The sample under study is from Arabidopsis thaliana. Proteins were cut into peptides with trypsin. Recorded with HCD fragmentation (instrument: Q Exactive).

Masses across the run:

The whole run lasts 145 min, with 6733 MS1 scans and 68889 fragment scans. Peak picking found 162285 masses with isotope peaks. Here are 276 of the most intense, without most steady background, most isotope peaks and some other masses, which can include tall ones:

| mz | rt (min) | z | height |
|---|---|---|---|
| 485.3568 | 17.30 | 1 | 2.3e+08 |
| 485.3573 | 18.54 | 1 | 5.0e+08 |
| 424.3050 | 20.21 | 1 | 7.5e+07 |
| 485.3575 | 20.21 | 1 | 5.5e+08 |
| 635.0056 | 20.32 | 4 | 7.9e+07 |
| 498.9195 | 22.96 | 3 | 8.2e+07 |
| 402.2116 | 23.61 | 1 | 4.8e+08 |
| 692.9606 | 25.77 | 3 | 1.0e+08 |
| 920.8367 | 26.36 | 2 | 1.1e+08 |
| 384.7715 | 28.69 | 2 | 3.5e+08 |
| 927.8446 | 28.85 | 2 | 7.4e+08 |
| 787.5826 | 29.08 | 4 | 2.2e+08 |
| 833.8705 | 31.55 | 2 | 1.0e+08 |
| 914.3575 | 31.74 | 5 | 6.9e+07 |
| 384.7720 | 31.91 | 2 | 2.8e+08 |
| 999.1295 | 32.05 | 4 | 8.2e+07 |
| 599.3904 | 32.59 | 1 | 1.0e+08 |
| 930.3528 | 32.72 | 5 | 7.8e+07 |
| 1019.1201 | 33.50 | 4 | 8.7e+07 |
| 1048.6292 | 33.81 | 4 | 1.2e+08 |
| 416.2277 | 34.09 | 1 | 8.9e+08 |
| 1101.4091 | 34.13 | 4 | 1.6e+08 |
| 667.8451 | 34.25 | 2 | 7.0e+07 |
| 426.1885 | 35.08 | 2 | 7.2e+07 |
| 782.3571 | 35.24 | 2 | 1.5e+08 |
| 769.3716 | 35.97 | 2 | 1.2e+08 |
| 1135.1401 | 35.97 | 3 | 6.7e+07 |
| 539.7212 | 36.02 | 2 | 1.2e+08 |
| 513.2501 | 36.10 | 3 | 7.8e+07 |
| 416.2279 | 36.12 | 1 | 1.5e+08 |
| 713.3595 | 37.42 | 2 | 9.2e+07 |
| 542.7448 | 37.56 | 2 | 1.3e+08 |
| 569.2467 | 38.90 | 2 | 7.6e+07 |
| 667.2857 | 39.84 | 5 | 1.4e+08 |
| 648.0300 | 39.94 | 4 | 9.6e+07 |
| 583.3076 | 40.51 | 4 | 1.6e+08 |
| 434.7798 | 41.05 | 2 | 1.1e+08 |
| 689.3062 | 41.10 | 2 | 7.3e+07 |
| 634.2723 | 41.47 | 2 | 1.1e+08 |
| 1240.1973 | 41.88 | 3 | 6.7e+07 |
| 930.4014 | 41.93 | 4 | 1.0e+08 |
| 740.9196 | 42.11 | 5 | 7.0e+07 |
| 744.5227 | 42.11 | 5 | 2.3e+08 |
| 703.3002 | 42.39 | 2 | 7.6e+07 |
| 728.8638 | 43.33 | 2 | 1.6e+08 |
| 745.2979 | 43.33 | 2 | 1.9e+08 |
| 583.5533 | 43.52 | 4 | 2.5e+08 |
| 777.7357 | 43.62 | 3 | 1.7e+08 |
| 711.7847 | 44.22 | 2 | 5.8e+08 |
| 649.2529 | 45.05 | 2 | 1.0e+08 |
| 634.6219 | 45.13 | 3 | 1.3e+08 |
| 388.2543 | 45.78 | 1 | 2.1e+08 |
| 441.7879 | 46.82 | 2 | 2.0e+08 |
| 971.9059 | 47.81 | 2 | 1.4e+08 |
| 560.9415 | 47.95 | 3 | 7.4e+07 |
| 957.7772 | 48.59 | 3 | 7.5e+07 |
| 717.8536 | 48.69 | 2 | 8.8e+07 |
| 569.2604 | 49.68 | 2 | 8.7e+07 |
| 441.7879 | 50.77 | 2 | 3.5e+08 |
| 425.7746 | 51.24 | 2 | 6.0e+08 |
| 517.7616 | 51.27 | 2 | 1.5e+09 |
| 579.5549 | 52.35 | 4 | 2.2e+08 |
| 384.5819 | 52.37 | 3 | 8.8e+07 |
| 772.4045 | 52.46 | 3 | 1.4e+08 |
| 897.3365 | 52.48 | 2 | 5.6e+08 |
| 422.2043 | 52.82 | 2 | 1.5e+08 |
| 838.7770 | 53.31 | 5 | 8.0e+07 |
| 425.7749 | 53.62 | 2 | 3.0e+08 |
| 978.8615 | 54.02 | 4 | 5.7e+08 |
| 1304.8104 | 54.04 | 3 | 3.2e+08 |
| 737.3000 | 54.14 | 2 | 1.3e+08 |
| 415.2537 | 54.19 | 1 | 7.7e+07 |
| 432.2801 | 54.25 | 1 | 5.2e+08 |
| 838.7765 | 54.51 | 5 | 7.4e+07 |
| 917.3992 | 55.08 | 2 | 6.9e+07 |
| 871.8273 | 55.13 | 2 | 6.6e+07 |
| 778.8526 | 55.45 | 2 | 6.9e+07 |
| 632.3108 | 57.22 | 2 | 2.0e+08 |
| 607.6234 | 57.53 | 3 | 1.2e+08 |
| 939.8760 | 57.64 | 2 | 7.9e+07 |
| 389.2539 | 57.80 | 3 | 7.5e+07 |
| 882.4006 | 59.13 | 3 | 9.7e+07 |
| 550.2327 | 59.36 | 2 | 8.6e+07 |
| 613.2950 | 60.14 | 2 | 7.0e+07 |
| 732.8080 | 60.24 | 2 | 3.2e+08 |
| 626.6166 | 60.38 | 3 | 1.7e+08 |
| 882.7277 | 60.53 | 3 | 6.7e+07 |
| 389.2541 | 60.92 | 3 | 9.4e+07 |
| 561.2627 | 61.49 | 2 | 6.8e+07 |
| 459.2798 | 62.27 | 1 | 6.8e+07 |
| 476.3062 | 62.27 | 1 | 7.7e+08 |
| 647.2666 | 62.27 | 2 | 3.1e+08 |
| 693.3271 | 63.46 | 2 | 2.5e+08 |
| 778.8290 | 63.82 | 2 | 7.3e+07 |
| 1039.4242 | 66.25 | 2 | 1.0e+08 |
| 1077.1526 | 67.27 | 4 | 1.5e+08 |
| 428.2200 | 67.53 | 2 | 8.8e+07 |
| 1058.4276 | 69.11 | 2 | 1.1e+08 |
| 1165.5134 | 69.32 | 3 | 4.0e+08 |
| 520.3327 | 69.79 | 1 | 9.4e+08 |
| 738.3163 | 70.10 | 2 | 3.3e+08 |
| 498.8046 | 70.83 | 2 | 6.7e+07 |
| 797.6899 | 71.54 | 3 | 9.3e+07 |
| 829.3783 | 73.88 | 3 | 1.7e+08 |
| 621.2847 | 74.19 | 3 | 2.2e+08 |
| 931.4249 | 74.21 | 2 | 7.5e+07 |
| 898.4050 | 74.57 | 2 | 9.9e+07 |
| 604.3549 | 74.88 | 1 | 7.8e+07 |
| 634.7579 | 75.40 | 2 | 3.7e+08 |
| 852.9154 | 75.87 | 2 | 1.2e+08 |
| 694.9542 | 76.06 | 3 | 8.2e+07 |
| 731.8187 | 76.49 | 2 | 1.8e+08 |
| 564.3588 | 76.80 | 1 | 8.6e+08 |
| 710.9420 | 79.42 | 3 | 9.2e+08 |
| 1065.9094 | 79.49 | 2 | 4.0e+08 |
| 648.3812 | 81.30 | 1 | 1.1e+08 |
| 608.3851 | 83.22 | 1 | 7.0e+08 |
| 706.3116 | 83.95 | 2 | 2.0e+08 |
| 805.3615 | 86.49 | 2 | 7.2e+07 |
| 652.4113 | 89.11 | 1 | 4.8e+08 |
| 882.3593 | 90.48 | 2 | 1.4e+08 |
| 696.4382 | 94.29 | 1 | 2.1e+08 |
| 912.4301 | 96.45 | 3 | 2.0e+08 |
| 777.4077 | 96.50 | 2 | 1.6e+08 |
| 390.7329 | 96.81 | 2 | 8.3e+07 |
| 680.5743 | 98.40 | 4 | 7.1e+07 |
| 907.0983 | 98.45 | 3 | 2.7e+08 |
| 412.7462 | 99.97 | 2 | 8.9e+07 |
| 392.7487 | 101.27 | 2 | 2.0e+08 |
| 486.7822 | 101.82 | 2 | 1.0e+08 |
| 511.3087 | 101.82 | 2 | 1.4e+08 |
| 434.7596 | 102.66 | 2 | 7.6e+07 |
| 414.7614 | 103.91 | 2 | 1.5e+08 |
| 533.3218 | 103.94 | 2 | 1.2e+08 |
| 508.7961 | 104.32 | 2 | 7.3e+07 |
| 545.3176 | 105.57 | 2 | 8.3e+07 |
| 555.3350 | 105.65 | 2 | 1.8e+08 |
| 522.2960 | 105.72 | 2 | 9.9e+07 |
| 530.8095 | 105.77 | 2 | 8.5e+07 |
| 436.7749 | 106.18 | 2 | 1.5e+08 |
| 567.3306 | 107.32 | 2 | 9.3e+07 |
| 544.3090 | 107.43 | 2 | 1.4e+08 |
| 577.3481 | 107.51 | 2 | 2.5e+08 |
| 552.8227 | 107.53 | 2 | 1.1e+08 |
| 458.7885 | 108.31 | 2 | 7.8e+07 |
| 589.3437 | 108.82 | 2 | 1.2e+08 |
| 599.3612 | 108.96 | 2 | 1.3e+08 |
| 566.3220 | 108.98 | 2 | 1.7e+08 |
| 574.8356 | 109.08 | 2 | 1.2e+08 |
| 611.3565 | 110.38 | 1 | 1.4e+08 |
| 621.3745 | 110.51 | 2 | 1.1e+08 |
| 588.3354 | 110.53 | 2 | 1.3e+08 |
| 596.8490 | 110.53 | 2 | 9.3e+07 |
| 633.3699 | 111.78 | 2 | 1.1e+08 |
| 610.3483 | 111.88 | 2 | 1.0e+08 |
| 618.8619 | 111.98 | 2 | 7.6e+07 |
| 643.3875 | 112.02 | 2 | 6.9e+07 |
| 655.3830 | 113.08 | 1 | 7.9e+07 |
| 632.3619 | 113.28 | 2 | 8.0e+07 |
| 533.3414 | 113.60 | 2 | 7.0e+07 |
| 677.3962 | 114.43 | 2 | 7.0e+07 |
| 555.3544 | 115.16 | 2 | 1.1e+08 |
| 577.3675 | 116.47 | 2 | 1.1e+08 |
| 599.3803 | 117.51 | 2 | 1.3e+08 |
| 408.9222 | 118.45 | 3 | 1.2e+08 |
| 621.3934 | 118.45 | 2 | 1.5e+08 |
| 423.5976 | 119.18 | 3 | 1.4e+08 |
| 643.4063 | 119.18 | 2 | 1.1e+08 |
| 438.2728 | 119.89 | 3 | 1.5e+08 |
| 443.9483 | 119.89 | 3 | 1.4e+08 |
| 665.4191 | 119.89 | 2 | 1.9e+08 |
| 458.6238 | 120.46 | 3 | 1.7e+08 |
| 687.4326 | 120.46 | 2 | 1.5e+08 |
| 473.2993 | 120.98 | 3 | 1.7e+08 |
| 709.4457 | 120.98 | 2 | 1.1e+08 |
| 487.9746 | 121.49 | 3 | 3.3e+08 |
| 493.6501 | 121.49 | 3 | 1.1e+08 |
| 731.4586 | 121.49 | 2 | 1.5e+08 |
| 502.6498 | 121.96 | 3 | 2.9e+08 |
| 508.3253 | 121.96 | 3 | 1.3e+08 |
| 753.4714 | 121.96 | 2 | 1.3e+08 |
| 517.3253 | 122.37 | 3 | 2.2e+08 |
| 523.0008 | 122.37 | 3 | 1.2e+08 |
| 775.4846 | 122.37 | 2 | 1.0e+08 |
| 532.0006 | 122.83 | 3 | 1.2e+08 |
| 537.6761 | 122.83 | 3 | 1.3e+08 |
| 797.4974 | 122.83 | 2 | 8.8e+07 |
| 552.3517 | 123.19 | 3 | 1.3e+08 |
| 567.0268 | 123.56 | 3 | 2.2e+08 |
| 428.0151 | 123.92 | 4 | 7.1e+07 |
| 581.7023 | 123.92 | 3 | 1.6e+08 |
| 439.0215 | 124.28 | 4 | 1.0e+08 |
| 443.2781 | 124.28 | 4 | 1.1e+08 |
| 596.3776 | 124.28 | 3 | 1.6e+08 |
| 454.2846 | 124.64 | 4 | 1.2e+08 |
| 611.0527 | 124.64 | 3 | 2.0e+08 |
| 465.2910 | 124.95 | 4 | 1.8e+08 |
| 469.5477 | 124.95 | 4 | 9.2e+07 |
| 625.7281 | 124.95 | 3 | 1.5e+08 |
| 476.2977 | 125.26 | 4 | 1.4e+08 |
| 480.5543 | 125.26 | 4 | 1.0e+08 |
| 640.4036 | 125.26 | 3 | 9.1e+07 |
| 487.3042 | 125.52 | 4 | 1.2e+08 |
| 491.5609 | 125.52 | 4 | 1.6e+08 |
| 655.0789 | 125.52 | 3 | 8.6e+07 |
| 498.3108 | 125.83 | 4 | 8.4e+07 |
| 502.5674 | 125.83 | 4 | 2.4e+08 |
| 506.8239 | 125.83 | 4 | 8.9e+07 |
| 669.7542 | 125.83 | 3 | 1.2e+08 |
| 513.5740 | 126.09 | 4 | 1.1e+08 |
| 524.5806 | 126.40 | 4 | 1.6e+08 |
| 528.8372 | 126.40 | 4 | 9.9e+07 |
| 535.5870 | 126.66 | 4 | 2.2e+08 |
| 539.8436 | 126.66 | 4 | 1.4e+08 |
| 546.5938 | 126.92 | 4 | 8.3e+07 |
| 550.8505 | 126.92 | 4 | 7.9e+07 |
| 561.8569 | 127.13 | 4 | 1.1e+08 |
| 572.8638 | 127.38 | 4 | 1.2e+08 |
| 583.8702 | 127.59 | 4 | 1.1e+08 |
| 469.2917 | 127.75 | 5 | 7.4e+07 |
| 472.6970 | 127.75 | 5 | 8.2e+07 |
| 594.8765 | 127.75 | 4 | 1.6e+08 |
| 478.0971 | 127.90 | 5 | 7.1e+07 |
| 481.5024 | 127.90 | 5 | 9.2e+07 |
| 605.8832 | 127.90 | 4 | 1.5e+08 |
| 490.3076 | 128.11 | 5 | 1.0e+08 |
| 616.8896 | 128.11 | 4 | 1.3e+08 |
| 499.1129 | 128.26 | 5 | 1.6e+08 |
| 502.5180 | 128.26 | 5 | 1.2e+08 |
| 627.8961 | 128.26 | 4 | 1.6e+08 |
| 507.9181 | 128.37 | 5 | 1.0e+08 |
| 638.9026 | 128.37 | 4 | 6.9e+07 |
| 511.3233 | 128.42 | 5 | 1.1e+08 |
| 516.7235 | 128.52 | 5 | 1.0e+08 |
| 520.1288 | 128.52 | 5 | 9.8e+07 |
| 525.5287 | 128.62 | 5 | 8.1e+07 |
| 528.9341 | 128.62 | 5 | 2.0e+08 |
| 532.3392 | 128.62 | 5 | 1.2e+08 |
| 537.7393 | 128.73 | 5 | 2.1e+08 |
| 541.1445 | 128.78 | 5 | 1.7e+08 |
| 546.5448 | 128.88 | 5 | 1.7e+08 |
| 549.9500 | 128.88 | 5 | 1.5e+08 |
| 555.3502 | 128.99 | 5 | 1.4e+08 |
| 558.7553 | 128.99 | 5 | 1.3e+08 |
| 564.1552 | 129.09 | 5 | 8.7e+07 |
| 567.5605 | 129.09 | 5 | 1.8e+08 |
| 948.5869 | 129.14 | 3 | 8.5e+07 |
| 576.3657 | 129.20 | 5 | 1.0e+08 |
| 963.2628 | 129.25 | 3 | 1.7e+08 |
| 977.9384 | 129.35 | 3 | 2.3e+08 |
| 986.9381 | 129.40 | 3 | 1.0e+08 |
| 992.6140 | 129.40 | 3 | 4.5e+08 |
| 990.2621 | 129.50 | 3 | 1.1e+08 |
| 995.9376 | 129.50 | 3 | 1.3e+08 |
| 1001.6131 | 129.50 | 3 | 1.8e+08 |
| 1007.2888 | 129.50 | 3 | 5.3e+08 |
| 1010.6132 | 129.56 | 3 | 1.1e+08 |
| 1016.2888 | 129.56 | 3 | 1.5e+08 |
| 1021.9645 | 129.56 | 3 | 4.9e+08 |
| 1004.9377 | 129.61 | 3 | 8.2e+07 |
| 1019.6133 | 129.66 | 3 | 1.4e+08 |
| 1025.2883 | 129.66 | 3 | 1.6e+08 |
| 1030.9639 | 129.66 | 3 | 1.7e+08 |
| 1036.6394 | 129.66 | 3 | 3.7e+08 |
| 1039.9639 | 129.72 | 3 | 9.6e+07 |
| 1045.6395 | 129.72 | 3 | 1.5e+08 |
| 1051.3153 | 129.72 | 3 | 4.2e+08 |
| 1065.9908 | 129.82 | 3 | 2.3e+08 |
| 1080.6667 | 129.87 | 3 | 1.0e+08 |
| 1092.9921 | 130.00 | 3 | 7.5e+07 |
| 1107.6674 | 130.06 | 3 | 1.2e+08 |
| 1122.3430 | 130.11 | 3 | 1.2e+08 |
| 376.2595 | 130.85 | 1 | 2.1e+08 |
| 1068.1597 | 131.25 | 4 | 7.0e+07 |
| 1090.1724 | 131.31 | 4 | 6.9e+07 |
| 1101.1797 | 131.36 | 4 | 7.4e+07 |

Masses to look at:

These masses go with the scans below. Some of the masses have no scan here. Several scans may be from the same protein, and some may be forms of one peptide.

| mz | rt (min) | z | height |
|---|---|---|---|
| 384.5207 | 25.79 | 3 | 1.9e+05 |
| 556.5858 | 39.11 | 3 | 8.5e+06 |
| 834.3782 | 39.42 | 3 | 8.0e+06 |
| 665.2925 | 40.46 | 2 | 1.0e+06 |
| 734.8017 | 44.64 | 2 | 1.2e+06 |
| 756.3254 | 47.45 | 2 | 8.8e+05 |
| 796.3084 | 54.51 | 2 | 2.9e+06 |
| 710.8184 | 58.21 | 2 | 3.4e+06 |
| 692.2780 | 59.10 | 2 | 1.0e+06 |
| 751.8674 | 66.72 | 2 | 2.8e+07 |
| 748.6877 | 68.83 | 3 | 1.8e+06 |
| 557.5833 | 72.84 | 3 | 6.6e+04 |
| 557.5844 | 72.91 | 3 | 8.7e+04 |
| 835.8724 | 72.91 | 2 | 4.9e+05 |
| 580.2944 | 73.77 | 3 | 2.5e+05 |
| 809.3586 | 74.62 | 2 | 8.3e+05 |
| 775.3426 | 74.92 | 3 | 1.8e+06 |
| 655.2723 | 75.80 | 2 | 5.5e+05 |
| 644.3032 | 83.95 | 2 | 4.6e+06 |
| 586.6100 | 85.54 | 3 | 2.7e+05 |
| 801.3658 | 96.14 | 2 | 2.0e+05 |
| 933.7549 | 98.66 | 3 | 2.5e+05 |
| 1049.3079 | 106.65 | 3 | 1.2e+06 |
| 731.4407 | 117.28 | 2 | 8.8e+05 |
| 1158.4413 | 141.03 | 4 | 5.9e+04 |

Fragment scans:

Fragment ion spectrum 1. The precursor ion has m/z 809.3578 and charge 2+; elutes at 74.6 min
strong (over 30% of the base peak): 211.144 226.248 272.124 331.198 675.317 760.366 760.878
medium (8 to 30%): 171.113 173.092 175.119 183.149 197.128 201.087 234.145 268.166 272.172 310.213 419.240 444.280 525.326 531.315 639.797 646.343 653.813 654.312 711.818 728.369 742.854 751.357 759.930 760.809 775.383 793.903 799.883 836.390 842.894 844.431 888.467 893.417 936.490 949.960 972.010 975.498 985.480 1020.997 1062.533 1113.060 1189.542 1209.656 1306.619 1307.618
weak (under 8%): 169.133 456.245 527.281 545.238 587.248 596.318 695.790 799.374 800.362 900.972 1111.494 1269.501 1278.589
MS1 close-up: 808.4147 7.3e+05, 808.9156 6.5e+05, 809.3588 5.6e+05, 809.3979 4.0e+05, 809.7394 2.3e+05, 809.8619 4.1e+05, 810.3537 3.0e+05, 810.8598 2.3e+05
Explained peaks: 234.145 (y2), 331.198 (y3), 444.280 (y4), 531.315 (y5), 646.343 (y6), 775.383 (y7), 888.467 (y8), 975.498 (y9), 1062.533 (y10), 171.113 (b2), 1278.589 (y12-H3PO4), 639.797 (y12-H3PO4^2), 675.317 (y13-H3PO4^2), 545.238 (b6-H3PO4), 1189.542 (b12-H3PO4), 1269.501 (b12-H2O), 760.366 (precursor-H3PO4^2)
Best match: GLAS(ph)M(ox)SSLEDSLPSK
How sure: 98%
Also possible: none close
Protein: Protein OXIDATIVE STRESS 3 LIKE 4 (O3L4, Q8L9W8)

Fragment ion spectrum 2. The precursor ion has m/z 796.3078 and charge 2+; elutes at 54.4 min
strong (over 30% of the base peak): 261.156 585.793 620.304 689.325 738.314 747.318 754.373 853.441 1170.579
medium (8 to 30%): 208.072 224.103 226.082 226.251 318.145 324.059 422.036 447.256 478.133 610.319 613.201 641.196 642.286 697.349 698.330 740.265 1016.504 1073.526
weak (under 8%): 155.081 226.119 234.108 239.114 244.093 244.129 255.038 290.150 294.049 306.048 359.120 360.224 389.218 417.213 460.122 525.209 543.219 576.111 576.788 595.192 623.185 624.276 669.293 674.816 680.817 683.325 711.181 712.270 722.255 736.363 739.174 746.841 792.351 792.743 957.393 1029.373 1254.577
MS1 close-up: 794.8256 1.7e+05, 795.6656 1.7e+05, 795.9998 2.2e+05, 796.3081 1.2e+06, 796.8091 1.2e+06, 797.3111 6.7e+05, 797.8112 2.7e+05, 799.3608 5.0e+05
Explained peaks: 261.156 (y2), 360.224 (y3), 447.256 (y4), 610.319 (y5), 697.349 (y6), 754.373 (y7), 853.441 (y8), 1016.504 (y9), 1073.526 (y10), 1170.579 (y11), 585.793 (y11^2), 669.293 (y12^2), 255.038 (b2), 422.036 (b3), 576.111 (b5), 739.174 (b6), 244.129 (y2-NH3), 736.363 (y7-H2O), 576.788 (y11-H2O^2), 620.304 (y12-H3PO4^2), 324.059 (b3-H3PO4), 478.133 (b5-H3PO4), 641.196 (b6-H3PO4), 740.265 (b7-H3PO4), 711.181 (a6), 747.318 (precursor-H3PO4^2), 155.081 (internal PG), 318.145 (internal PGY), 417.213 (internal PGYV)
Best match: S(ph)SS(ph)PGYVGSYSVNK
How sure: 70%
Also possible: SS(ph)S(ph)PGYVGSYSVNK 30%
Protein: RRM domain-containing protein (C24_LOCUS11950, A0A5S9XA36)

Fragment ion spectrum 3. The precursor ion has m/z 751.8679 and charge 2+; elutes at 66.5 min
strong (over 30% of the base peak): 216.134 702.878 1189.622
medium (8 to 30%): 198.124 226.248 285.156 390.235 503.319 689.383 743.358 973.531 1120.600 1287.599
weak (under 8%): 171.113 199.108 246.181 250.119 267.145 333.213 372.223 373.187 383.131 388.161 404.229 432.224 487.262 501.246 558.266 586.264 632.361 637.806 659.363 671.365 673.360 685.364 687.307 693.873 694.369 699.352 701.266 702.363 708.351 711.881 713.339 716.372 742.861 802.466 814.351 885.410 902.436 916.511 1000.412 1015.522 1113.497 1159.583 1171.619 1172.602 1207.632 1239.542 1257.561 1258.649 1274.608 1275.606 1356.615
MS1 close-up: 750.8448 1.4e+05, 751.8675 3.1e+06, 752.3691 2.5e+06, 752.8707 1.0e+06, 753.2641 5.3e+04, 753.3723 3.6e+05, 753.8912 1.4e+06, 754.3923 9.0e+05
Explained peaks: 246.181 (y2), 333.213 (y3), 390.235 (y4), 503.319 (y5), 632.361 (y6), 689.383 (y7), 802.466 (y8), 916.511 (y9), 973.531 (y10), 1120.600 (y11), 1287.599 (y12), 708.351 (y13^2), 216.134 (b2), 383.131 (b3), 701.266 (b6), 814.351 (b7), 1000.412 (b9), 1113.497 (b10), 1257.561 (b12), 1356.615 (b13), 372.223 (y4-H2O), 1189.622 (y12-H3PO4), 659.363 (y13-H3PO4^2), 699.352 (y13-H2O^2), 198.124 (b2-H2O), 199.108 (b2-NH3), 285.156 (b3-H3PO4), 432.224 (b4-H3PO4), 716.372 (b7-H3PO4), 902.436 (b9-H3PO4), 1015.522 (b10-H3PO4), 1159.583 (b12-H3PO4), 1239.542 (b12-H2O), 1258.649 (b13-H3PO4), 702.878 (precursor-H3PO4^2), 742.861 (precursor-H2O^2), 743.358 (precursor-NH3^2), 171.113 (internal LG)
Best match: SKS(ph)FGNLGEIGSVK
How sure: 99%
Also possible: none close
Protein: Protein OXIDATIVE STRESS 3 LIKE 4 (O3L4, Q8L9W8)

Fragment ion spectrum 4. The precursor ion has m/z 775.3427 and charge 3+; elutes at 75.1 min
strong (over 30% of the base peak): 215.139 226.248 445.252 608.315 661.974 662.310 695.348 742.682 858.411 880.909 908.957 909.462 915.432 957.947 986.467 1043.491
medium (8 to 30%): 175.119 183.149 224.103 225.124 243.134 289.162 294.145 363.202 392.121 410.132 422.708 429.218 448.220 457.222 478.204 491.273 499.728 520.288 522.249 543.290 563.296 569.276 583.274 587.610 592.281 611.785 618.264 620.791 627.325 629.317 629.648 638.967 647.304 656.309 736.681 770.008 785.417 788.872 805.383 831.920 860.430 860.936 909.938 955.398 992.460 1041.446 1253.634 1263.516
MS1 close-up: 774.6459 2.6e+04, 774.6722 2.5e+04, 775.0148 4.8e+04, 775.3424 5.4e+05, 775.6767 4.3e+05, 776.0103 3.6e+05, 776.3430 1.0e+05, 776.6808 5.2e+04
Explained peaks: 175.119 (y1), 289.162 (y2), 445.252 (y4), 608.315 (y5), 695.348 (y6), 858.411 (y7), 915.432 (y8), 986.467 (y9), 1043.491 (y10), 522.249 (y10^2), 1253.634 (y12), 788.872 (y14^2), 880.909 (y16^2), 957.947 (y18^2), 638.967 (y18^3), 1041.446 (y19^2), 243.134 (b2), 410.132 (b3), 831.920 (y16-H3PO4^2), 860.430 (y17-H3PO4^2), 908.957 (y18-H3PO4^2), 992.460 (y19-H3PO4^2), 225.124 (b2-H2O), 392.121 (b3-H2O), 1263.516 (b11-H2O), 592.281 (b11-H3PO4^2), 620.791 (b12-H3PO4^2), 656.309 (b13-H3PO4^2), 215.139 (a2), 742.682 (precursor-H3PO4^3), 860.936 (y17-H3PO4^2+i), 909.462 (y18-H3PO4^2+i)
Best match: ELS(ph)PGPSRS(ph)PLGAGYSYGVNR
How sure: 90%
Also possible: ELS(ph)PGPS(ph)RSPLGAGYSYGVNR 10%
Protein: RRM domain-containing protein (C24_LOCUS11950, A0A5S9XA36)

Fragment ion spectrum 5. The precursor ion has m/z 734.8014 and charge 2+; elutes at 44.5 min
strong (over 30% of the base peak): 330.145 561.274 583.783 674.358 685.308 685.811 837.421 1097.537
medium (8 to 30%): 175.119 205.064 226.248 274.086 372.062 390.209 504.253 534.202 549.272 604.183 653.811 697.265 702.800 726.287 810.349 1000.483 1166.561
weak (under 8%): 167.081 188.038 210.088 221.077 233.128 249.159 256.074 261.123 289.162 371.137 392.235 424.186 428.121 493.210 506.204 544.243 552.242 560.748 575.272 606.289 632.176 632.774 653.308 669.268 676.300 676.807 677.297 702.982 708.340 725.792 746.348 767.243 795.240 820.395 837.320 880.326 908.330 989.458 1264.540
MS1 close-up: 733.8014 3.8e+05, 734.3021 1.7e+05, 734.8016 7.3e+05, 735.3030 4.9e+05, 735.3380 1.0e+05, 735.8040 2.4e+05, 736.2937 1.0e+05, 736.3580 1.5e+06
Explained peaks: 175.119 (y1), 289.162 (y2), 390.209 (y3), 504.253 (y4), 561.274 (y5), 674.358 (y6), 837.421 (y7), 1000.483 (y8), 1097.537 (y9), 549.272 (y9^2), 1264.540 (y10), 632.774 (y10^2), 205.064 (b2), 372.062 (b3), 632.176 (b5), 795.240 (b6), 908.330 (b7), 544.243 (y5-NH3), 820.395 (y7-NH3), 1166.561 (y10-H3PO4), 583.783 (y10-H3PO4^2), 274.086 (b3-H3PO4), 371.137 (b4-H3PO4), 534.202 (b5-H3PO4), 697.265 (b6-H3PO4), 810.349 (b7-H3PO4), 604.183 (a5), 767.243 (a6), 880.326 (a7), 685.811 (precursor-H3PO4^2), 702.800 (precursor-CH4SO^2), 725.792 (precursor-H2O^2), 726.287 (precursor-NH3^2), 233.128 (internal PY-CO), 261.123 (internal PY), 424.186 (internal PYY), 428.121 (internal S(ph)PY), 708.340 (internal PYYIGN)
Best match: GM(ox)S(ph)PYYIGNTNR
How sure: 99%
Also possible: none close
Protein: RRM domain-containing protein (C24_LOCUS11950, A0A5S9XA36)

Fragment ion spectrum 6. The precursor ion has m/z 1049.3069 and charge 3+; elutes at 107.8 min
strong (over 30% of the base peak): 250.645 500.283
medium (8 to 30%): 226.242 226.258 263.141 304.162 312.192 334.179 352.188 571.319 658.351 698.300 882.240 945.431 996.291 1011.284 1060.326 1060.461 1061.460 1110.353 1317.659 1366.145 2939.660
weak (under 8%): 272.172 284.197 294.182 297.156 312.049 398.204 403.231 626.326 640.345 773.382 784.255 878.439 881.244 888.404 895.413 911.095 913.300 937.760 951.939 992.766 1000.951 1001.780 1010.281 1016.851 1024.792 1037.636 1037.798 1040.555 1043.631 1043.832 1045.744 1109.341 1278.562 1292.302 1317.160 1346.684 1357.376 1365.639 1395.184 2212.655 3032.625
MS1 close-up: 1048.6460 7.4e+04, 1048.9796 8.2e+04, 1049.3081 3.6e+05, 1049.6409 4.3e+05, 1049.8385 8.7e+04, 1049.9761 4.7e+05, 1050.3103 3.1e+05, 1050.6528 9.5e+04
Explained peaks: -
Best match: no confident match

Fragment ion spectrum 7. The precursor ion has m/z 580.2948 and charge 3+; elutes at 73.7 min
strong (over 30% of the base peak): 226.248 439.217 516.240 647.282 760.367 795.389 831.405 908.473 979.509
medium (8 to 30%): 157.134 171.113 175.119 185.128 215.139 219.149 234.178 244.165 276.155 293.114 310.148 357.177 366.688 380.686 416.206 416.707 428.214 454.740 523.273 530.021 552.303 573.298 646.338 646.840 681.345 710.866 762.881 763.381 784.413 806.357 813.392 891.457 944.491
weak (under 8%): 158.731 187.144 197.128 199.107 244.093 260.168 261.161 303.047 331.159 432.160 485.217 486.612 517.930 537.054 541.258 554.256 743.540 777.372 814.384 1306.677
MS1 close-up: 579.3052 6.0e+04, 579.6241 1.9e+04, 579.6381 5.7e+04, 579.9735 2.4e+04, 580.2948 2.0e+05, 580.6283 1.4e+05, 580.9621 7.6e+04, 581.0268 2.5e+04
Explained peaks: 199.107 (y3^2), 681.345 (y6), 795.389 (y7), 908.473 (y8), 454.740 (y8^2), 979.509 (y9), 647.282 (b5), 760.367 (b6), 380.686 (b6^2), 831.405 (b7), 416.206 (b7^2), 944.491 (b8), 891.457 (y8-NH3), 813.392 (b7-H2O), 814.384 (b7-NH3), 157.134 (internal LA-CO), 185.128 (internal LA)
Best match: C(cam)RGC(cam)ILAINGNLSYK
How sure: 60%
Also possible: none of these 40%
Protein: ZZ-type domain-containing protein (AXX17_At2g03630, A0A178VQM7), if the peptide is right

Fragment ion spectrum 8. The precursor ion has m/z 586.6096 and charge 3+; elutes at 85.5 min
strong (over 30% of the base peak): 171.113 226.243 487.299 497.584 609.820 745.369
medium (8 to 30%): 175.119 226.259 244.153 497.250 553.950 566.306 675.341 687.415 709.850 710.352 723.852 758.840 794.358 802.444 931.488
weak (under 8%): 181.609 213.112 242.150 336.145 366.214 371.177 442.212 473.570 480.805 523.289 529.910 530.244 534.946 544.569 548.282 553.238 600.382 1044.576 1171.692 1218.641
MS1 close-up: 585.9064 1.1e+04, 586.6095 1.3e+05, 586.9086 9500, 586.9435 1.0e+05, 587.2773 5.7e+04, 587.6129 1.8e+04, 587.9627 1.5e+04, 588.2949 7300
Explained peaks: 175.119 (y1), 487.299 (y4), 244.153 (y4^2), 600.382 (y5), 687.415 (y6), 802.444 (y7), 931.488 (y8), 1044.576 (y9), 566.306 (y10^2), 1218.641 (y11), 609.820 (y11^2), 675.341 (y12^2), 758.840 (y13^2), 794.358 (y14^2), 529.910 (y14^3), 171.113 (b2), 242.150 (b3), 709.850 (y13-H3PO4^2), 745.369 (y14-H3PO4^2), 442.212 (b5-H3PO4), 553.950 (precursor-H3PO4^3), 530.244 (y14^3+i), 710.352 (y13-H3PO4^2+i)
Best match: GLAS(ph)MSSLEDSLPSKR
How sure: 99%
Also possible: none close
Protein: Protein OXIDATIVE STRESS 3 LIKE 4 (O3L4, Q8L9W8)

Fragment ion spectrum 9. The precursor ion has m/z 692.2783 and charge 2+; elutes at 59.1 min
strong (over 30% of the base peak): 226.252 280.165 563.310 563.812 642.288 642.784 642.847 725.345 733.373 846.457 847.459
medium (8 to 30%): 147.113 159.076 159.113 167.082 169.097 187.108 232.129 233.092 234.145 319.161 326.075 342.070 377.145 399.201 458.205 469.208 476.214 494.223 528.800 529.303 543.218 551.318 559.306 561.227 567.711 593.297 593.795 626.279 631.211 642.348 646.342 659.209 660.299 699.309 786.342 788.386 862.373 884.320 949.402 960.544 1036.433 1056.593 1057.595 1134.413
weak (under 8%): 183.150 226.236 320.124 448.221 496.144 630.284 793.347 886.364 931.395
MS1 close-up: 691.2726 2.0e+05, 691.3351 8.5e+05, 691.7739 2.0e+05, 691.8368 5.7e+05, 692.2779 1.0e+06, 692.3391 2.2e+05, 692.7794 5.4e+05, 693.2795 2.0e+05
Explained peaks: 232.129 (y2), 319.161 (y3), 626.279 (y6), 725.345 (y7), 342.070 (b3), 496.144 (b5), 659.209 (b6), 561.227 (b6-H3PO4), 660.299 (b7-H3PO4), 884.320 (b9-H2O), 1134.413 (b11-H2O), 631.211 (a6)
Best match: SSS(ph)PGYVGSYSVN
How sure: 65%
Also possible: SS(ph)SPGYVGSYSVN 20%; S(ph)SSPGYVGSYSVN 10%
Protein: RRM domain-containing protein (C24_LOCUS11950, A0A5S9XA36)

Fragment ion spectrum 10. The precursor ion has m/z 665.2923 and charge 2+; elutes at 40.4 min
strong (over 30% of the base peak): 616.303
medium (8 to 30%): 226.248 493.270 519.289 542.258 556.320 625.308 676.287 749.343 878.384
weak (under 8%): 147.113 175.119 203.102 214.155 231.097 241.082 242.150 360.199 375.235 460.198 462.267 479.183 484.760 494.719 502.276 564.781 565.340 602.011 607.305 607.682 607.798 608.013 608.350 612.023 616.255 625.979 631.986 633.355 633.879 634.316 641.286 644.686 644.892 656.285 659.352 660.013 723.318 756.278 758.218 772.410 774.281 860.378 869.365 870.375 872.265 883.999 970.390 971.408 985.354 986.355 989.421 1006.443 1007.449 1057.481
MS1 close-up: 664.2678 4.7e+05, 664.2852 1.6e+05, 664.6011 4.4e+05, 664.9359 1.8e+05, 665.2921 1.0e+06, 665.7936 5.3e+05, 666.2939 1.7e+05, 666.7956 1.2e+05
Explained peaks: 175.119 (y1), 360.199 (y4), 556.320 (y6), 723.318 (y7), 542.258 (y10^2), 460.198 (b4), 970.390 (b8), 772.410 (y8-H3PO4), 493.270 (y10-H3PO4^2), 676.287 (b6-H3PO4), 1057.481 (b11-H3PO4), 616.303 (precursor-H3PO4^2), 656.285 (precursor-H2O^2)
Best match: MDGRFS(ph)PVGAGR
How sure: 99%
Also possible: none close
Protein: RRM domain-containing protein (C24_LOCUS11950, A0A5S9XA36)

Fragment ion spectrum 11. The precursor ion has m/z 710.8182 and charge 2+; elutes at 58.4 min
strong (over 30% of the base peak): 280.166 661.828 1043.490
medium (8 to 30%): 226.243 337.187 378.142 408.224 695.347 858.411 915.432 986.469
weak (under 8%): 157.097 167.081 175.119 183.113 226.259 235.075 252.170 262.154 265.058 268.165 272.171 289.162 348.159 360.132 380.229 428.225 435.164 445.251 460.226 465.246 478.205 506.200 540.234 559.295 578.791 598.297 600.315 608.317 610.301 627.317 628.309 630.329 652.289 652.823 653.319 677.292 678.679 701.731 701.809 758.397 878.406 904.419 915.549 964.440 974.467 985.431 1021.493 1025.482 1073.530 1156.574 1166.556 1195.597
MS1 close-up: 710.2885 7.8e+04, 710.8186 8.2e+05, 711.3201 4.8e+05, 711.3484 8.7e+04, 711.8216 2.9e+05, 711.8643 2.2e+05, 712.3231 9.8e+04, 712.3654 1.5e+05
Against scan 4, this peptide measures about 903.38 Da lighter. Shared peaks include that scan's y2, y4, y5, y6, y7, y8, y9 and y10.
Explained peaks: 175.119 (y1), 289.162 (y2), 445.251 (y4), 608.317 (y5), 695.347 (y6), 858.411 (y7), 915.432 (y8), 986.469 (y9), 1043.490 (y10), 1156.574 (y11), 578.791 (y11^2), 627.317 (y12^2), 265.058 (b2), 378.142 (b3), 435.164 (b4), 506.200 (b5), 428.225 (y4-NH3), 1025.482 (y10-H2O), 167.081 (b2-H3PO4), 280.166 (b3-H3PO4), 360.132 (b3-H2O), 337.187 (b4-H3PO4), 408.224 (b5-H3PO4), 465.246 (b6-H3PO4), 628.309 (b7-H3PO4), 878.406 (b9-H3PO4), 478.205 (a5), 661.828 (precursor-H3PO4^2), 701.809 (precursor-H2O^2), 157.097 (internal GV), 268.165 (internal PLG)
Best match: S(ph)PLGAGYSYGVNR
How sure: 99%
Also possible: none close
Protein: RRM domain-containing protein (C24_LOCUS11950, A0A5S9XA36)

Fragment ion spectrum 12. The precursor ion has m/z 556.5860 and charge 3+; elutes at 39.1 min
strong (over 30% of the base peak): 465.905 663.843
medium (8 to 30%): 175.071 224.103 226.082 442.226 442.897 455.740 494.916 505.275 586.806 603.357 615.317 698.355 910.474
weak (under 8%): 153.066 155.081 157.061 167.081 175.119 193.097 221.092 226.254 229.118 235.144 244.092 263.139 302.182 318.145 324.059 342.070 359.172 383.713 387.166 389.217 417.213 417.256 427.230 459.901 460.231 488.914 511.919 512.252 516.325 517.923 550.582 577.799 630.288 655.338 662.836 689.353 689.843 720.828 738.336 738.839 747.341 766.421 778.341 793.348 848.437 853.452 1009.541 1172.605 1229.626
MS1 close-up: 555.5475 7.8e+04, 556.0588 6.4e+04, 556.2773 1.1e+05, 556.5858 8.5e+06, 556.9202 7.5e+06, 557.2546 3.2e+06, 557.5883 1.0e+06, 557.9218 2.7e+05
Explained peaks: 175.119 (y1), 417.256 (y3), 516.325 (y4), 603.357 (y5), 302.182 (y5^2), 766.421 (y6), 383.713 (y6^2), 853.452 (y7), 427.230 (y7^2), 910.474 (y8), 455.740 (y8^2), 1009.541 (y9), 505.275 (y9^2), 1172.605 (y10), 586.806 (y10^2), 1229.626 (y11), 615.317 (y11^2), 663.843 (y12^2), 442.897 (y12^3), 747.341 (y13^2), 175.071 (b2), 342.070 (b3), 577.799 (y10-H2O^2), 698.355 (y13-H3PO4^2), 738.336 (y13-H2O^2), 157.061 (b2-H2O), 244.092 (b3-H3PO4), 324.059 (b3-H2O), 550.582 (precursor-H2O^3), 155.081 (internal PG), 193.097 (internal GY-CO), 221.092 (internal GY), 235.144 (internal YV-CO), 263.139 (internal YV), 318.145 (internal PGY), 417.213 (internal PGYV), 738.839 (y13-H2O^2+i)
Best match: SSS(ph)PGYVGSYSVNKR
How sure: 99%
Also possible: none close
Protein: RRM domain-containing protein (C24_LOCUS11950, A0A5S9XA36)

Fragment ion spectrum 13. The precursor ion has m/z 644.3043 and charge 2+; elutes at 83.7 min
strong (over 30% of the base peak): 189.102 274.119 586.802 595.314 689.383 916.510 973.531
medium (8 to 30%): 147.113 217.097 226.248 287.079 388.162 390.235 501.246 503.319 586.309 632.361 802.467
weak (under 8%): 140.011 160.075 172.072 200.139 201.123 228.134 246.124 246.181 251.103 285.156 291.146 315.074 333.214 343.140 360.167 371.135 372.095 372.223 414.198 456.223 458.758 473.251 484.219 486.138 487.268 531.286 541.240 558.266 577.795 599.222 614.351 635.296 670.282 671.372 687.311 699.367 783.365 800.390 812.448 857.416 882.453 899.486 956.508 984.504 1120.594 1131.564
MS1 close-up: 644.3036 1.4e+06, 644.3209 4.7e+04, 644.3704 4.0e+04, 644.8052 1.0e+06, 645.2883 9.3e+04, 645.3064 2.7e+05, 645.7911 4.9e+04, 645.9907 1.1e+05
Against scan 3, this peptide measures about 215.13 Da lighter. The peaks in common include scan 3's y4, y5, y6, y7, y8, y9, y10 and y11. Moved by the same mass: scan 3's b6 to 486.138 (b4 here), b7 to 599.222 (b5 here).
Explained peaks: 147.113 (y1), 246.181 (y2), 333.214 (y3), 390.235 (y4), 503.319 (y5), 632.361 (y6), 689.383 (y7), 802.467 (y8), 916.510 (y9), 458.758 (y9^2), 973.531 (y10), 487.268 (y10^2), 1120.594 (y11), 315.074 (b2), 372.095 (b3), 486.138 (b4), 599.222 (b5), 372.223 (y4-H2O), 614.351 (y6-H2O), 671.372 (y7-H2O), 899.486 (y9-NH3), 956.508 (y10-NH3), 217.097 (b2-H3PO4), 274.119 (b3-H3PO4), 388.162 (b4-H3PO4), 501.246 (b5-H3PO4), 558.266 (b6-H3PO4), 687.311 (b7-H3PO4), 800.390 (b8-H3PO4), 857.416 (b9-H3PO4), 140.011 (a1), 287.079 (a2), 595.314 (precursor-H3PO4^2), 635.296 (precursor-H2O^2), 172.072 (internal GN), 200.139 (internal NL-CO), 228.134 (internal NL), 285.156 (internal GNL), 414.198 (internal NLGE)
Best match: S(ph)FGNLGEIGSVK
How sure: 99%
Also possible: none close
Protein: Protein OXIDATIVE STRESS 3 LIKE 4 (O3L4, Q8L9W8)

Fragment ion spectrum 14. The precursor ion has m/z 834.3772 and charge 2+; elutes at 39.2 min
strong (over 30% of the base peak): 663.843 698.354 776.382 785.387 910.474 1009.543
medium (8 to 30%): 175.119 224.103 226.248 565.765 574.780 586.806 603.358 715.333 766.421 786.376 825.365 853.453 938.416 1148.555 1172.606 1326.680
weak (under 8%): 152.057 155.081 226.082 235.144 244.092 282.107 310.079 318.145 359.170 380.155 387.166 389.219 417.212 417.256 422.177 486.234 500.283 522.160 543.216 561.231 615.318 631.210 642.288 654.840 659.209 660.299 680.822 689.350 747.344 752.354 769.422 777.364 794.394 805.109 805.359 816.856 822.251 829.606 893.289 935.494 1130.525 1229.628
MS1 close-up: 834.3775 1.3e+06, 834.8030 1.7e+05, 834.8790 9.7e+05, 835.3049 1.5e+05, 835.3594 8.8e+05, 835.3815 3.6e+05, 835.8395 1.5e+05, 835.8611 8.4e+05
Same neutral mass as scan 12, in a different charge state and at about the same time. Recurring here: scan 12's y8, y9, y10, y10^2, y11, y11^2, y12^2 and y13^2.
Explained peaks: 175.119 (y1), 417.256 (y3), 603.358 (y5), 766.421 (y6), 853.453 (y7), 910.474 (y8), 1009.543 (y9), 1172.606 (y10), 586.806 (y10^2), 1229.628 (y11), 615.318 (y11^2), 1326.680 (y12), 663.843 (y12^2), 747.344 (y13^2), 659.209 (b6), 654.840 (y12-H2O^2), 698.354 (y13-H3PO4^2), 244.092 (b3-H3PO4), 561.231 (b6-H3PO4), 660.299 (b7-H3PO4), 631.210 (a6), 785.387 (precursor-H3PO4^2), 825.365 (precursor-H2O^2), 155.081 (internal PG), 318.145 (internal PGY), 417.212 (internal PGYV)
Best match: SSS(ph)PGYVGSYSVNKR
How sure: 99%
Also possible: none close
Protein: RRM domain-containing protein (C24_LOCUS11950, A0A5S9XA36)

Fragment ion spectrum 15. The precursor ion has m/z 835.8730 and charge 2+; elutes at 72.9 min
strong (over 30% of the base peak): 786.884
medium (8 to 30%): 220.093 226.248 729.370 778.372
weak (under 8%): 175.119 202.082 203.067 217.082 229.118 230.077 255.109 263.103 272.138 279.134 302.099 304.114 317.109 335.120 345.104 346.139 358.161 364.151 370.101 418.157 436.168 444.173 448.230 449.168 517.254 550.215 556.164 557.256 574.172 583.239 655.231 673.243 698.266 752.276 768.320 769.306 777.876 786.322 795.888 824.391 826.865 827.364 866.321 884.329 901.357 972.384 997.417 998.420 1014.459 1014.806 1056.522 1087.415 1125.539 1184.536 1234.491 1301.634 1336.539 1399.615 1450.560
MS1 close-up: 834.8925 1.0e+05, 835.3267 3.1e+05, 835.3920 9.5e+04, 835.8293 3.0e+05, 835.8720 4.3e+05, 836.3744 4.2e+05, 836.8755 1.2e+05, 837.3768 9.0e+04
Explained peaks: 175.119 (y1), 448.230 (y3), 1399.615 (y11), 778.372 (y12^2), 272.138 (b2), 1056.522 (b9), 517.254 (y4-H3PO4), 1087.415 (y8-NH3), 1301.634 (y11-H3PO4), 729.370 (y12-H3PO4^2), 255.109 (b2-NH3), 1125.539 (b10-H3PO4), 786.884 (precursor-H3PO4^2), 826.865 (precursor-H2O^2), 827.364 (precursor-NH3^2), 229.118 (internal LD)
Best match: DRPVVTC(cam)LDS(ph)SWR
How sure: 85%
Also possible: none of these 15%
Protein: Protein kinase domain-containing protein (AXX17_At3g53310, A0A178VDB5)

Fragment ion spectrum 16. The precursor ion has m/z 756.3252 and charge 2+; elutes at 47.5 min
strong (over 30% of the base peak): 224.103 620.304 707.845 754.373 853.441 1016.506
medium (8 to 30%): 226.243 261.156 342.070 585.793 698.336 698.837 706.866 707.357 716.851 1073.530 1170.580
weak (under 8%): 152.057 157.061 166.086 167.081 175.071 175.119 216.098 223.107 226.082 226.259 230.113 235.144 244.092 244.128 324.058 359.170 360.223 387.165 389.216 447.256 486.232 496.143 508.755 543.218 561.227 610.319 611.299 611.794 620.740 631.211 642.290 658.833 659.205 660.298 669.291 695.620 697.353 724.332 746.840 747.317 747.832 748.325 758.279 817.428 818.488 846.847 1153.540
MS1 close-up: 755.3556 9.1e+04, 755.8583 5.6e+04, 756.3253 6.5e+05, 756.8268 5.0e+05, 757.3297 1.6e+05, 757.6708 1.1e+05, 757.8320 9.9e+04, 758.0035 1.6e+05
Against scan 12, this peptide measures about 156.10 Da lighter. The peaks in common include scan 12's b2 and b3. Shifted by that mass: scan 12's y3 to 261.156 (y2 here), y4 to 360.223 (y3 here), y5 to 447.256 (y4 here), y6 to 610.319 (y5 here), y7 to 697.353 (y6 here).
Explained peaks: 261.156 (y2), 360.223 (y3), 447.256 (y4), 610.319 (y5), 697.353 (y6), 754.373 (y7), 853.441 (y8), 1016.506 (y9), 508.755 (y9^2), 1073.530 (y10), 1170.580 (y11), 585.793 (y11^2), 669.291 (y12^2), 175.071 (b2), 342.070 (b3), 496.143 (b5), 659.205 (b6), 758.279 (b7), 244.128 (y2-NH3), 620.304 (y12-H3PO4^2), 157.061 (b2-H2O), 244.092 (b3-H3PO4), 324.058 (b3-H2O), 561.227 (b6-H3PO4), 660.298 (b7-H3PO4), 631.211 (a6), 747.317 (precursor-H2O^2)
Best match: SSS(ph)PGYVGSYSVNK
How sure: 99%
Also possible: none close
Protein: RRM domain-containing protein (C24_LOCUS11950, A0A5S9XA36)

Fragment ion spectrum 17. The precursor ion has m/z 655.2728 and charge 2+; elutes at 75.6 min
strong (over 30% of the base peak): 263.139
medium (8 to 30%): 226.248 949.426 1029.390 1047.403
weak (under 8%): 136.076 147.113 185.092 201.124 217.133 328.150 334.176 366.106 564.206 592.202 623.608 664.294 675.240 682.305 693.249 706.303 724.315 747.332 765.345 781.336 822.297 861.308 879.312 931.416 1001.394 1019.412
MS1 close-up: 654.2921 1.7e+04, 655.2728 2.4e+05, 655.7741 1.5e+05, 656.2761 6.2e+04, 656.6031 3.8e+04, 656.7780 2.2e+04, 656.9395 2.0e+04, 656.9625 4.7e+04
Explained peaks: 263.139 (y2), 334.176 (y3), 185.092 (b2), 366.106 (b3), 592.202 (b5), 693.249 (b6), 822.297 (b7), 879.312 (b8), 1047.403 (b10), 675.240 (b6-H2O), 724.315 (b7-H3PO4), 781.336 (b8-H3PO4), 861.308 (b8-H2O), 949.426 (b10-H3PO4), 1029.390 (b10-H2O), 564.206 (a5), 1019.412 (a10), 328.150 (internal PET)
Best match: SPT(ph)PETEGPAPF
How sure: 85%
Also possible: S(ph)PTPETEGPAPF 15%
Protein: RRM domain-containing protein (C24_LOCUS11950, A0A5S9XA36)

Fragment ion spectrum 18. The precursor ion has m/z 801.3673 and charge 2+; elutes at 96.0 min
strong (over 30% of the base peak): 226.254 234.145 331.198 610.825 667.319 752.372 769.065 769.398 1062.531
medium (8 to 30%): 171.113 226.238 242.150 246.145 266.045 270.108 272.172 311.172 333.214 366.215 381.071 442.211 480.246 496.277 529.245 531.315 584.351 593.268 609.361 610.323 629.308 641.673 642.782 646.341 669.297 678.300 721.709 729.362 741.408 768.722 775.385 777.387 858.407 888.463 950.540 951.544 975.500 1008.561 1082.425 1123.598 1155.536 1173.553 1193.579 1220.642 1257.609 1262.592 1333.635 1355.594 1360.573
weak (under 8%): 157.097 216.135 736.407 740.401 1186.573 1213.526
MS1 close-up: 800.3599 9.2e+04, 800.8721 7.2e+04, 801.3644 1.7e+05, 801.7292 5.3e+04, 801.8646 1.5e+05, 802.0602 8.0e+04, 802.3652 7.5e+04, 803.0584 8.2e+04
Against scan 1, this peptide measures about 15.98 Da lighter. Recurring here: scan 1's y2, y3, y5, y6, y7, y8, y9 and y10.
Explained peaks: 234.145 (y2), 331.198 (y3), 531.315 (y5), 646.341 (y6), 775.385 (y7), 888.463 (y8), 975.500 (y9), 1062.531 (y10), 1193.579 (y11), 1360.573 (y12), 171.113 (b2), 242.150 (b3), 216.135 (y2-H2O), 1262.592 (y12-H3PO4), 1333.635 (y13-H3PO4), 667.319 (y13-H3PO4^2), 311.172 (b4-H3PO4), 442.211 (b5-H3PO4), 529.245 (b6-H3PO4), 729.362 (b8-H3PO4), 858.407 (b9-H3PO4), 1173.553 (b12-H3PO4), 752.372 (precursor-H3PO4^2)
Best match: GLAS(ph)MSSLEDSLPSK
How sure: 90%
Also possible: none close
Protein: Protein OXIDATIVE STRESS 3 LIKE 4 (O3L4, Q8L9W8)

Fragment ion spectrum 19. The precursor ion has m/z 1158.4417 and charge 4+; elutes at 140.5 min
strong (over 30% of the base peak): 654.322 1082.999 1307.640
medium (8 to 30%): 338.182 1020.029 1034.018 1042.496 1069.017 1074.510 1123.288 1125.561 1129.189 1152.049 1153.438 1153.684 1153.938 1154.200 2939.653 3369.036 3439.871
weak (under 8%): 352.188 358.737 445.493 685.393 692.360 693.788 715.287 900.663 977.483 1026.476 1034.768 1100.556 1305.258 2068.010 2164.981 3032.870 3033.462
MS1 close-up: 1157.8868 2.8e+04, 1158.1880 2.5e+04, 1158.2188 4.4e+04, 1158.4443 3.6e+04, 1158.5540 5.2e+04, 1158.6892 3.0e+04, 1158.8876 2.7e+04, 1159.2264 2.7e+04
Explained peaks: -
Best match: no confident match

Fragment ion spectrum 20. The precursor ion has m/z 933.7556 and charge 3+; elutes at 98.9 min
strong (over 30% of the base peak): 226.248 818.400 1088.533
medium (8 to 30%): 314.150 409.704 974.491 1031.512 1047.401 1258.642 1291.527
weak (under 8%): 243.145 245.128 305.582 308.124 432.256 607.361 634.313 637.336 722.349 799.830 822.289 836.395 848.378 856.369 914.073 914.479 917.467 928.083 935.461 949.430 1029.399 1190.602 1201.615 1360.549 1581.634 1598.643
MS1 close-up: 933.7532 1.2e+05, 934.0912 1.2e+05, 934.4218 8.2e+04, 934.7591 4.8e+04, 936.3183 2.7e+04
Explained peaks: 432.256 (y4), 634.313 (y6), 818.400 (y8), 409.704 (y8^2), 917.467 (y9), 974.491 (y10), 1031.512 (y11), 1088.533 (y12), 1201.615 (y13), 1258.642 (y14), 822.289 (b7), 1047.401 (b10), 1291.527 (b12), 1598.643 (b15), 949.430 (b10-H3PO4), 1029.399 (b10-H2O), 1360.549 (b13-H2O), 928.083 (precursor-NH3^3), 245.128 (internal PF), 308.124 (internal SYG)
Best match: S(ph)PTPETEGPAPFSYGIGGGVPSSDVSAR
How sure: 65%
Also possible: SPT(ph)PETEGPAPFSYGIGGGVPSSDVSAR 20%; none of these 15%
Protein: RRM domain-containing protein (C24_LOCUS11950, A0A5S9XA36)

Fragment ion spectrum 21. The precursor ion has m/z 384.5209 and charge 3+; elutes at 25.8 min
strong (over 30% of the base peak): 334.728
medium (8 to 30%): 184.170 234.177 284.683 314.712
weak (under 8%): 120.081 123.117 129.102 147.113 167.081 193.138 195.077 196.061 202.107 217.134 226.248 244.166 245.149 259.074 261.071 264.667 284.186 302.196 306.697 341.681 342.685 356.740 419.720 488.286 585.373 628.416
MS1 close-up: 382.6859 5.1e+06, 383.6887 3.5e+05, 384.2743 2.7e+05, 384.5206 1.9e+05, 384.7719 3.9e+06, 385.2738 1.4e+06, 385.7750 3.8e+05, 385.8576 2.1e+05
Explained peaks: -
Best match: no confident match

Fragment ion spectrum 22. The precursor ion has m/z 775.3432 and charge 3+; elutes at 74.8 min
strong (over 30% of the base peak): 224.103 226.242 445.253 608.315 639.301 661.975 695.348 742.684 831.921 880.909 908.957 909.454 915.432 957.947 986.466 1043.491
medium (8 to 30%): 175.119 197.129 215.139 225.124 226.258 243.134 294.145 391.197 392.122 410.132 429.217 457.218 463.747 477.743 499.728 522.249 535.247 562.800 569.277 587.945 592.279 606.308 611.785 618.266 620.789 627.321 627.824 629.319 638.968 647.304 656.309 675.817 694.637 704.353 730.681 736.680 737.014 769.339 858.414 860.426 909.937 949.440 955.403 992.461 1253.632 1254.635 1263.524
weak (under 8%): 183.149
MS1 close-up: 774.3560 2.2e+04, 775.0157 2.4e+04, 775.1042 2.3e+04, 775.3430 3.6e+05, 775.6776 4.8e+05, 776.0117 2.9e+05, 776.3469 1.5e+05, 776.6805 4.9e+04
Same precursor as scan 4 and at about the same time. Shared peaks include that scan's y8, y9, y10, y10^2, y12, y16^2, y18^2 and y18^3.
Explained peaks: 175.119 (y1), 445.253 (y4), 608.315 (y5), 695.348 (y6), 858.414 (y7), 915.432 (y8), 986.466 (y9), 1043.491 (y10), 522.249 (y10^2), 1253.632 (y12), 627.321 (y12^2), 880.909 (y16^2), 957.947 (y18^2), 638.968 (y18^3), 694.637 (y19^3), 243.134 (b2), 410.132 (b3), 831.921 (y16-H3PO4^2), 860.426 (y17-H3PO4^2), 908.957 (y18-H3PO4^2), 949.440 (y18-NH3^2), 992.461 (y19-H3PO4^2), 225.124 (b2-H2O), 392.122 (b3-H2O), 1263.524 (b11-H2O), 592.279 (b11-H3PO4^2), 620.789 (b12-H3PO4^2), 656.309 (b13-H3PO4^2), 215.139 (a2), 742.684 (precursor-H3PO4^3), 769.339 (precursor-H2O^3), 627.824 (y12^2+i), 639.301 (y18^3+i), 909.454 (y18-H3PO4^2+i), 1254.635 (y12+i)
Best match: ELS(ph)PGPSRS(ph)PLGAGYSYGVNR
How sure: 80%
Also possible: ELS(ph)PGPS(ph)RSPLGAGYSYGVNR 15%
Protein: RRM domain-containing protein (C24_LOCUS11950, A0A5S9XA36)

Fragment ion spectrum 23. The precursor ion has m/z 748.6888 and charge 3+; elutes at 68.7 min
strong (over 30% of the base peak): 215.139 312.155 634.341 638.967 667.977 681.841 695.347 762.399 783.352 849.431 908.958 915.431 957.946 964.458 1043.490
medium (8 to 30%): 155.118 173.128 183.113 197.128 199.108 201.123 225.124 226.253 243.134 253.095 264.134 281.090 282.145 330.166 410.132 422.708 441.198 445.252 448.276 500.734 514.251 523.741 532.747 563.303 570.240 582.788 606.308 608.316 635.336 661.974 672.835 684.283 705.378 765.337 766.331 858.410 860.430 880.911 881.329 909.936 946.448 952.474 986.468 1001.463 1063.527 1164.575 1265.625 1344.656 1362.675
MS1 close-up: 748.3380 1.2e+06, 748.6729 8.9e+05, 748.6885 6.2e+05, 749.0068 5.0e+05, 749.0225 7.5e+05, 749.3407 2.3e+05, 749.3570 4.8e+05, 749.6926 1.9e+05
Relative to scan 4, the neutral mass is about 79.96 Da lighter. The peaks in common include scan 4's y6, y7, y8, y9, y10, y16^2, y18^2 and y18^3. Moved by the same mass, divided by the ion's charge: that scan's b3 to 330.166, y19^2 to 1001.463.
Explained peaks: 445.252 (y4), 608.316 (y5), 695.347 (y6), 858.410 (y7), 915.431 (y8), 986.468 (y9), 1043.490 (y10), 880.911 (y16^2), 957.946 (y18^2), 638.967 (y18^3), 1001.463 (y19^2), 667.977 (y19^3), 243.134 (b2), 330.166 (b3), 860.430 (y17-H3PO4^2), 908.958 (y18-H3PO4^2), 952.474 (y19-H3PO4^2), 225.124 (b2-H2O), 312.155 (b3-H2O), 215.139 (a2)
Best match: ELSPGPSRS(ph)PLGAGYSYGVNR
How sure: 85%
Also possible: ELSPGPS(ph)RSPLGAGYSYGVNR 10%
Protein: RRM domain-containing protein (C24_LOCUS11950, A0A5S9XA36)

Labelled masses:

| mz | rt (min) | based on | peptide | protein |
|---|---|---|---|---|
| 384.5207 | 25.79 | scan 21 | unlabelled | - |
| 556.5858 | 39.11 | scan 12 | SSS(ph)PGYVGSYSVNKR | RRM domain-containing protein (A0A5S9XA36) |
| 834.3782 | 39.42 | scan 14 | SSS(ph)PGYVGSYSVNKR | RRM domain-containing protein (A0A5S9XA36) |
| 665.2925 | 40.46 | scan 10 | MDGRFS(ph)PVGAGR | RRM domain-containing protein (A0A5S9XA36) |
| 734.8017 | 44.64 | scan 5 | GM(ox)S(ph)PYYIGNTNR | RRM domain-containing protein (A0A5S9XA36) |
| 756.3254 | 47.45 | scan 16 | SSS(ph)PGYVGSYSVNK | RRM domain-containing protein (A0A5S9XA36) |
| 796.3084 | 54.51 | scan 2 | S(ph)SS(ph)PGYVGSYSVNK (site uncertain) | RRM domain-containing protein (A0A5S9XA36) |
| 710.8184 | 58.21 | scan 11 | S(ph)PLGAGYSYGVNR | RRM domain-containing protein (A0A5S9XA36) |
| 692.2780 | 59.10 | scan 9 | SSS(ph)PGYVGSYSVN (site uncertain) | RRM domain-containing protein (A0A5S9XA36) |
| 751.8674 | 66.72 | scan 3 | SKS(ph)FGNLGEIGSVK | O3L4 |
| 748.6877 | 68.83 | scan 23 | ELSPGPSRS(ph)PLGAGYSYGVNR (site uncertain) | RRM domain-containing protein (A0A5S9XA36) |
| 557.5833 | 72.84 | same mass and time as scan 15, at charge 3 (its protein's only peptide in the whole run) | DRPVVTC(cam)LDS(ph)SWR | Protein kinase domain-containing protein (A0A178VDB5) (rests on one peptide) |
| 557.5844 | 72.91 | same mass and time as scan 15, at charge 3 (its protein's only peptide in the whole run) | DRPVVTC(cam)LDS(ph)SWR | Protein kinase domain-containing protein (A0A178VDB5) (rests on one peptide) |
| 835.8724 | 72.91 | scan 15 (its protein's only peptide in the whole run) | DRPVVTC(cam)LDS(ph)SWR | Protein kinase domain-containing protein (A0A178VDB5) (rests on one peptide) |
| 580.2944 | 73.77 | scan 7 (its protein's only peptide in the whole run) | C(cam)RGC(cam)ILAINGNLSYK (uncertain) | ZZ-type domain-containing protein (A0A178VQM7), if the peptide is right (rests on one peptide) |
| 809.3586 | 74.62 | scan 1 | GLAS(ph)M(ox)SSLEDSLPSK | O3L4 |
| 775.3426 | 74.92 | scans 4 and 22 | ELS(ph)PGPSRS(ph)PLGAGYSYGVNR (site uncertain) | RRM domain-containing protein (A0A5S9XA36) |
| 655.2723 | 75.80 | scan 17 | SPT(ph)PETEGPAPF (site uncertain) | RRM domain-containing protein (A0A5S9XA36) |
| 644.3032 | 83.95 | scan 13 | S(ph)FGNLGEIGSVK | O3L4 |
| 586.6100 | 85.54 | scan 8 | GLAS(ph)MSSLEDSLPSKR | O3L4 |
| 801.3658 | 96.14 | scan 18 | GLAS(ph)MSSLEDSLPSK | O3L4 |
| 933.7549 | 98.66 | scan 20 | S(ph)PTPETEGPAPFSYGIGGGVPSSDVSAR (site uncertain) | RRM domain-containing protein (A0A5S9XA36) |
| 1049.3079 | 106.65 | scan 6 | unlabelled | - |
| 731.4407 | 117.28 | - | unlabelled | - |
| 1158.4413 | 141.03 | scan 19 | unlabelled | - |

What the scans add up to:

- Scans 1, 3, 8, 13 and 18: 4 peptides of Protein OXIDATIVE STRESS 3 LIKE 4 (O3L4, Q8L9W8). These scans cover residues 94-109 and 119-132 of its 240 residues.
- Scans 2, 4, 5, 9, 10, 11, 12, 14, 16, 17, 20, 22 and 23: 9 peptides of RRM domain-containing protein (C24_LOCUS11950, A0A5S9XA36). These scans cover residues 187-207, 231-242, 281-292 and 444-486 of its 521 residues.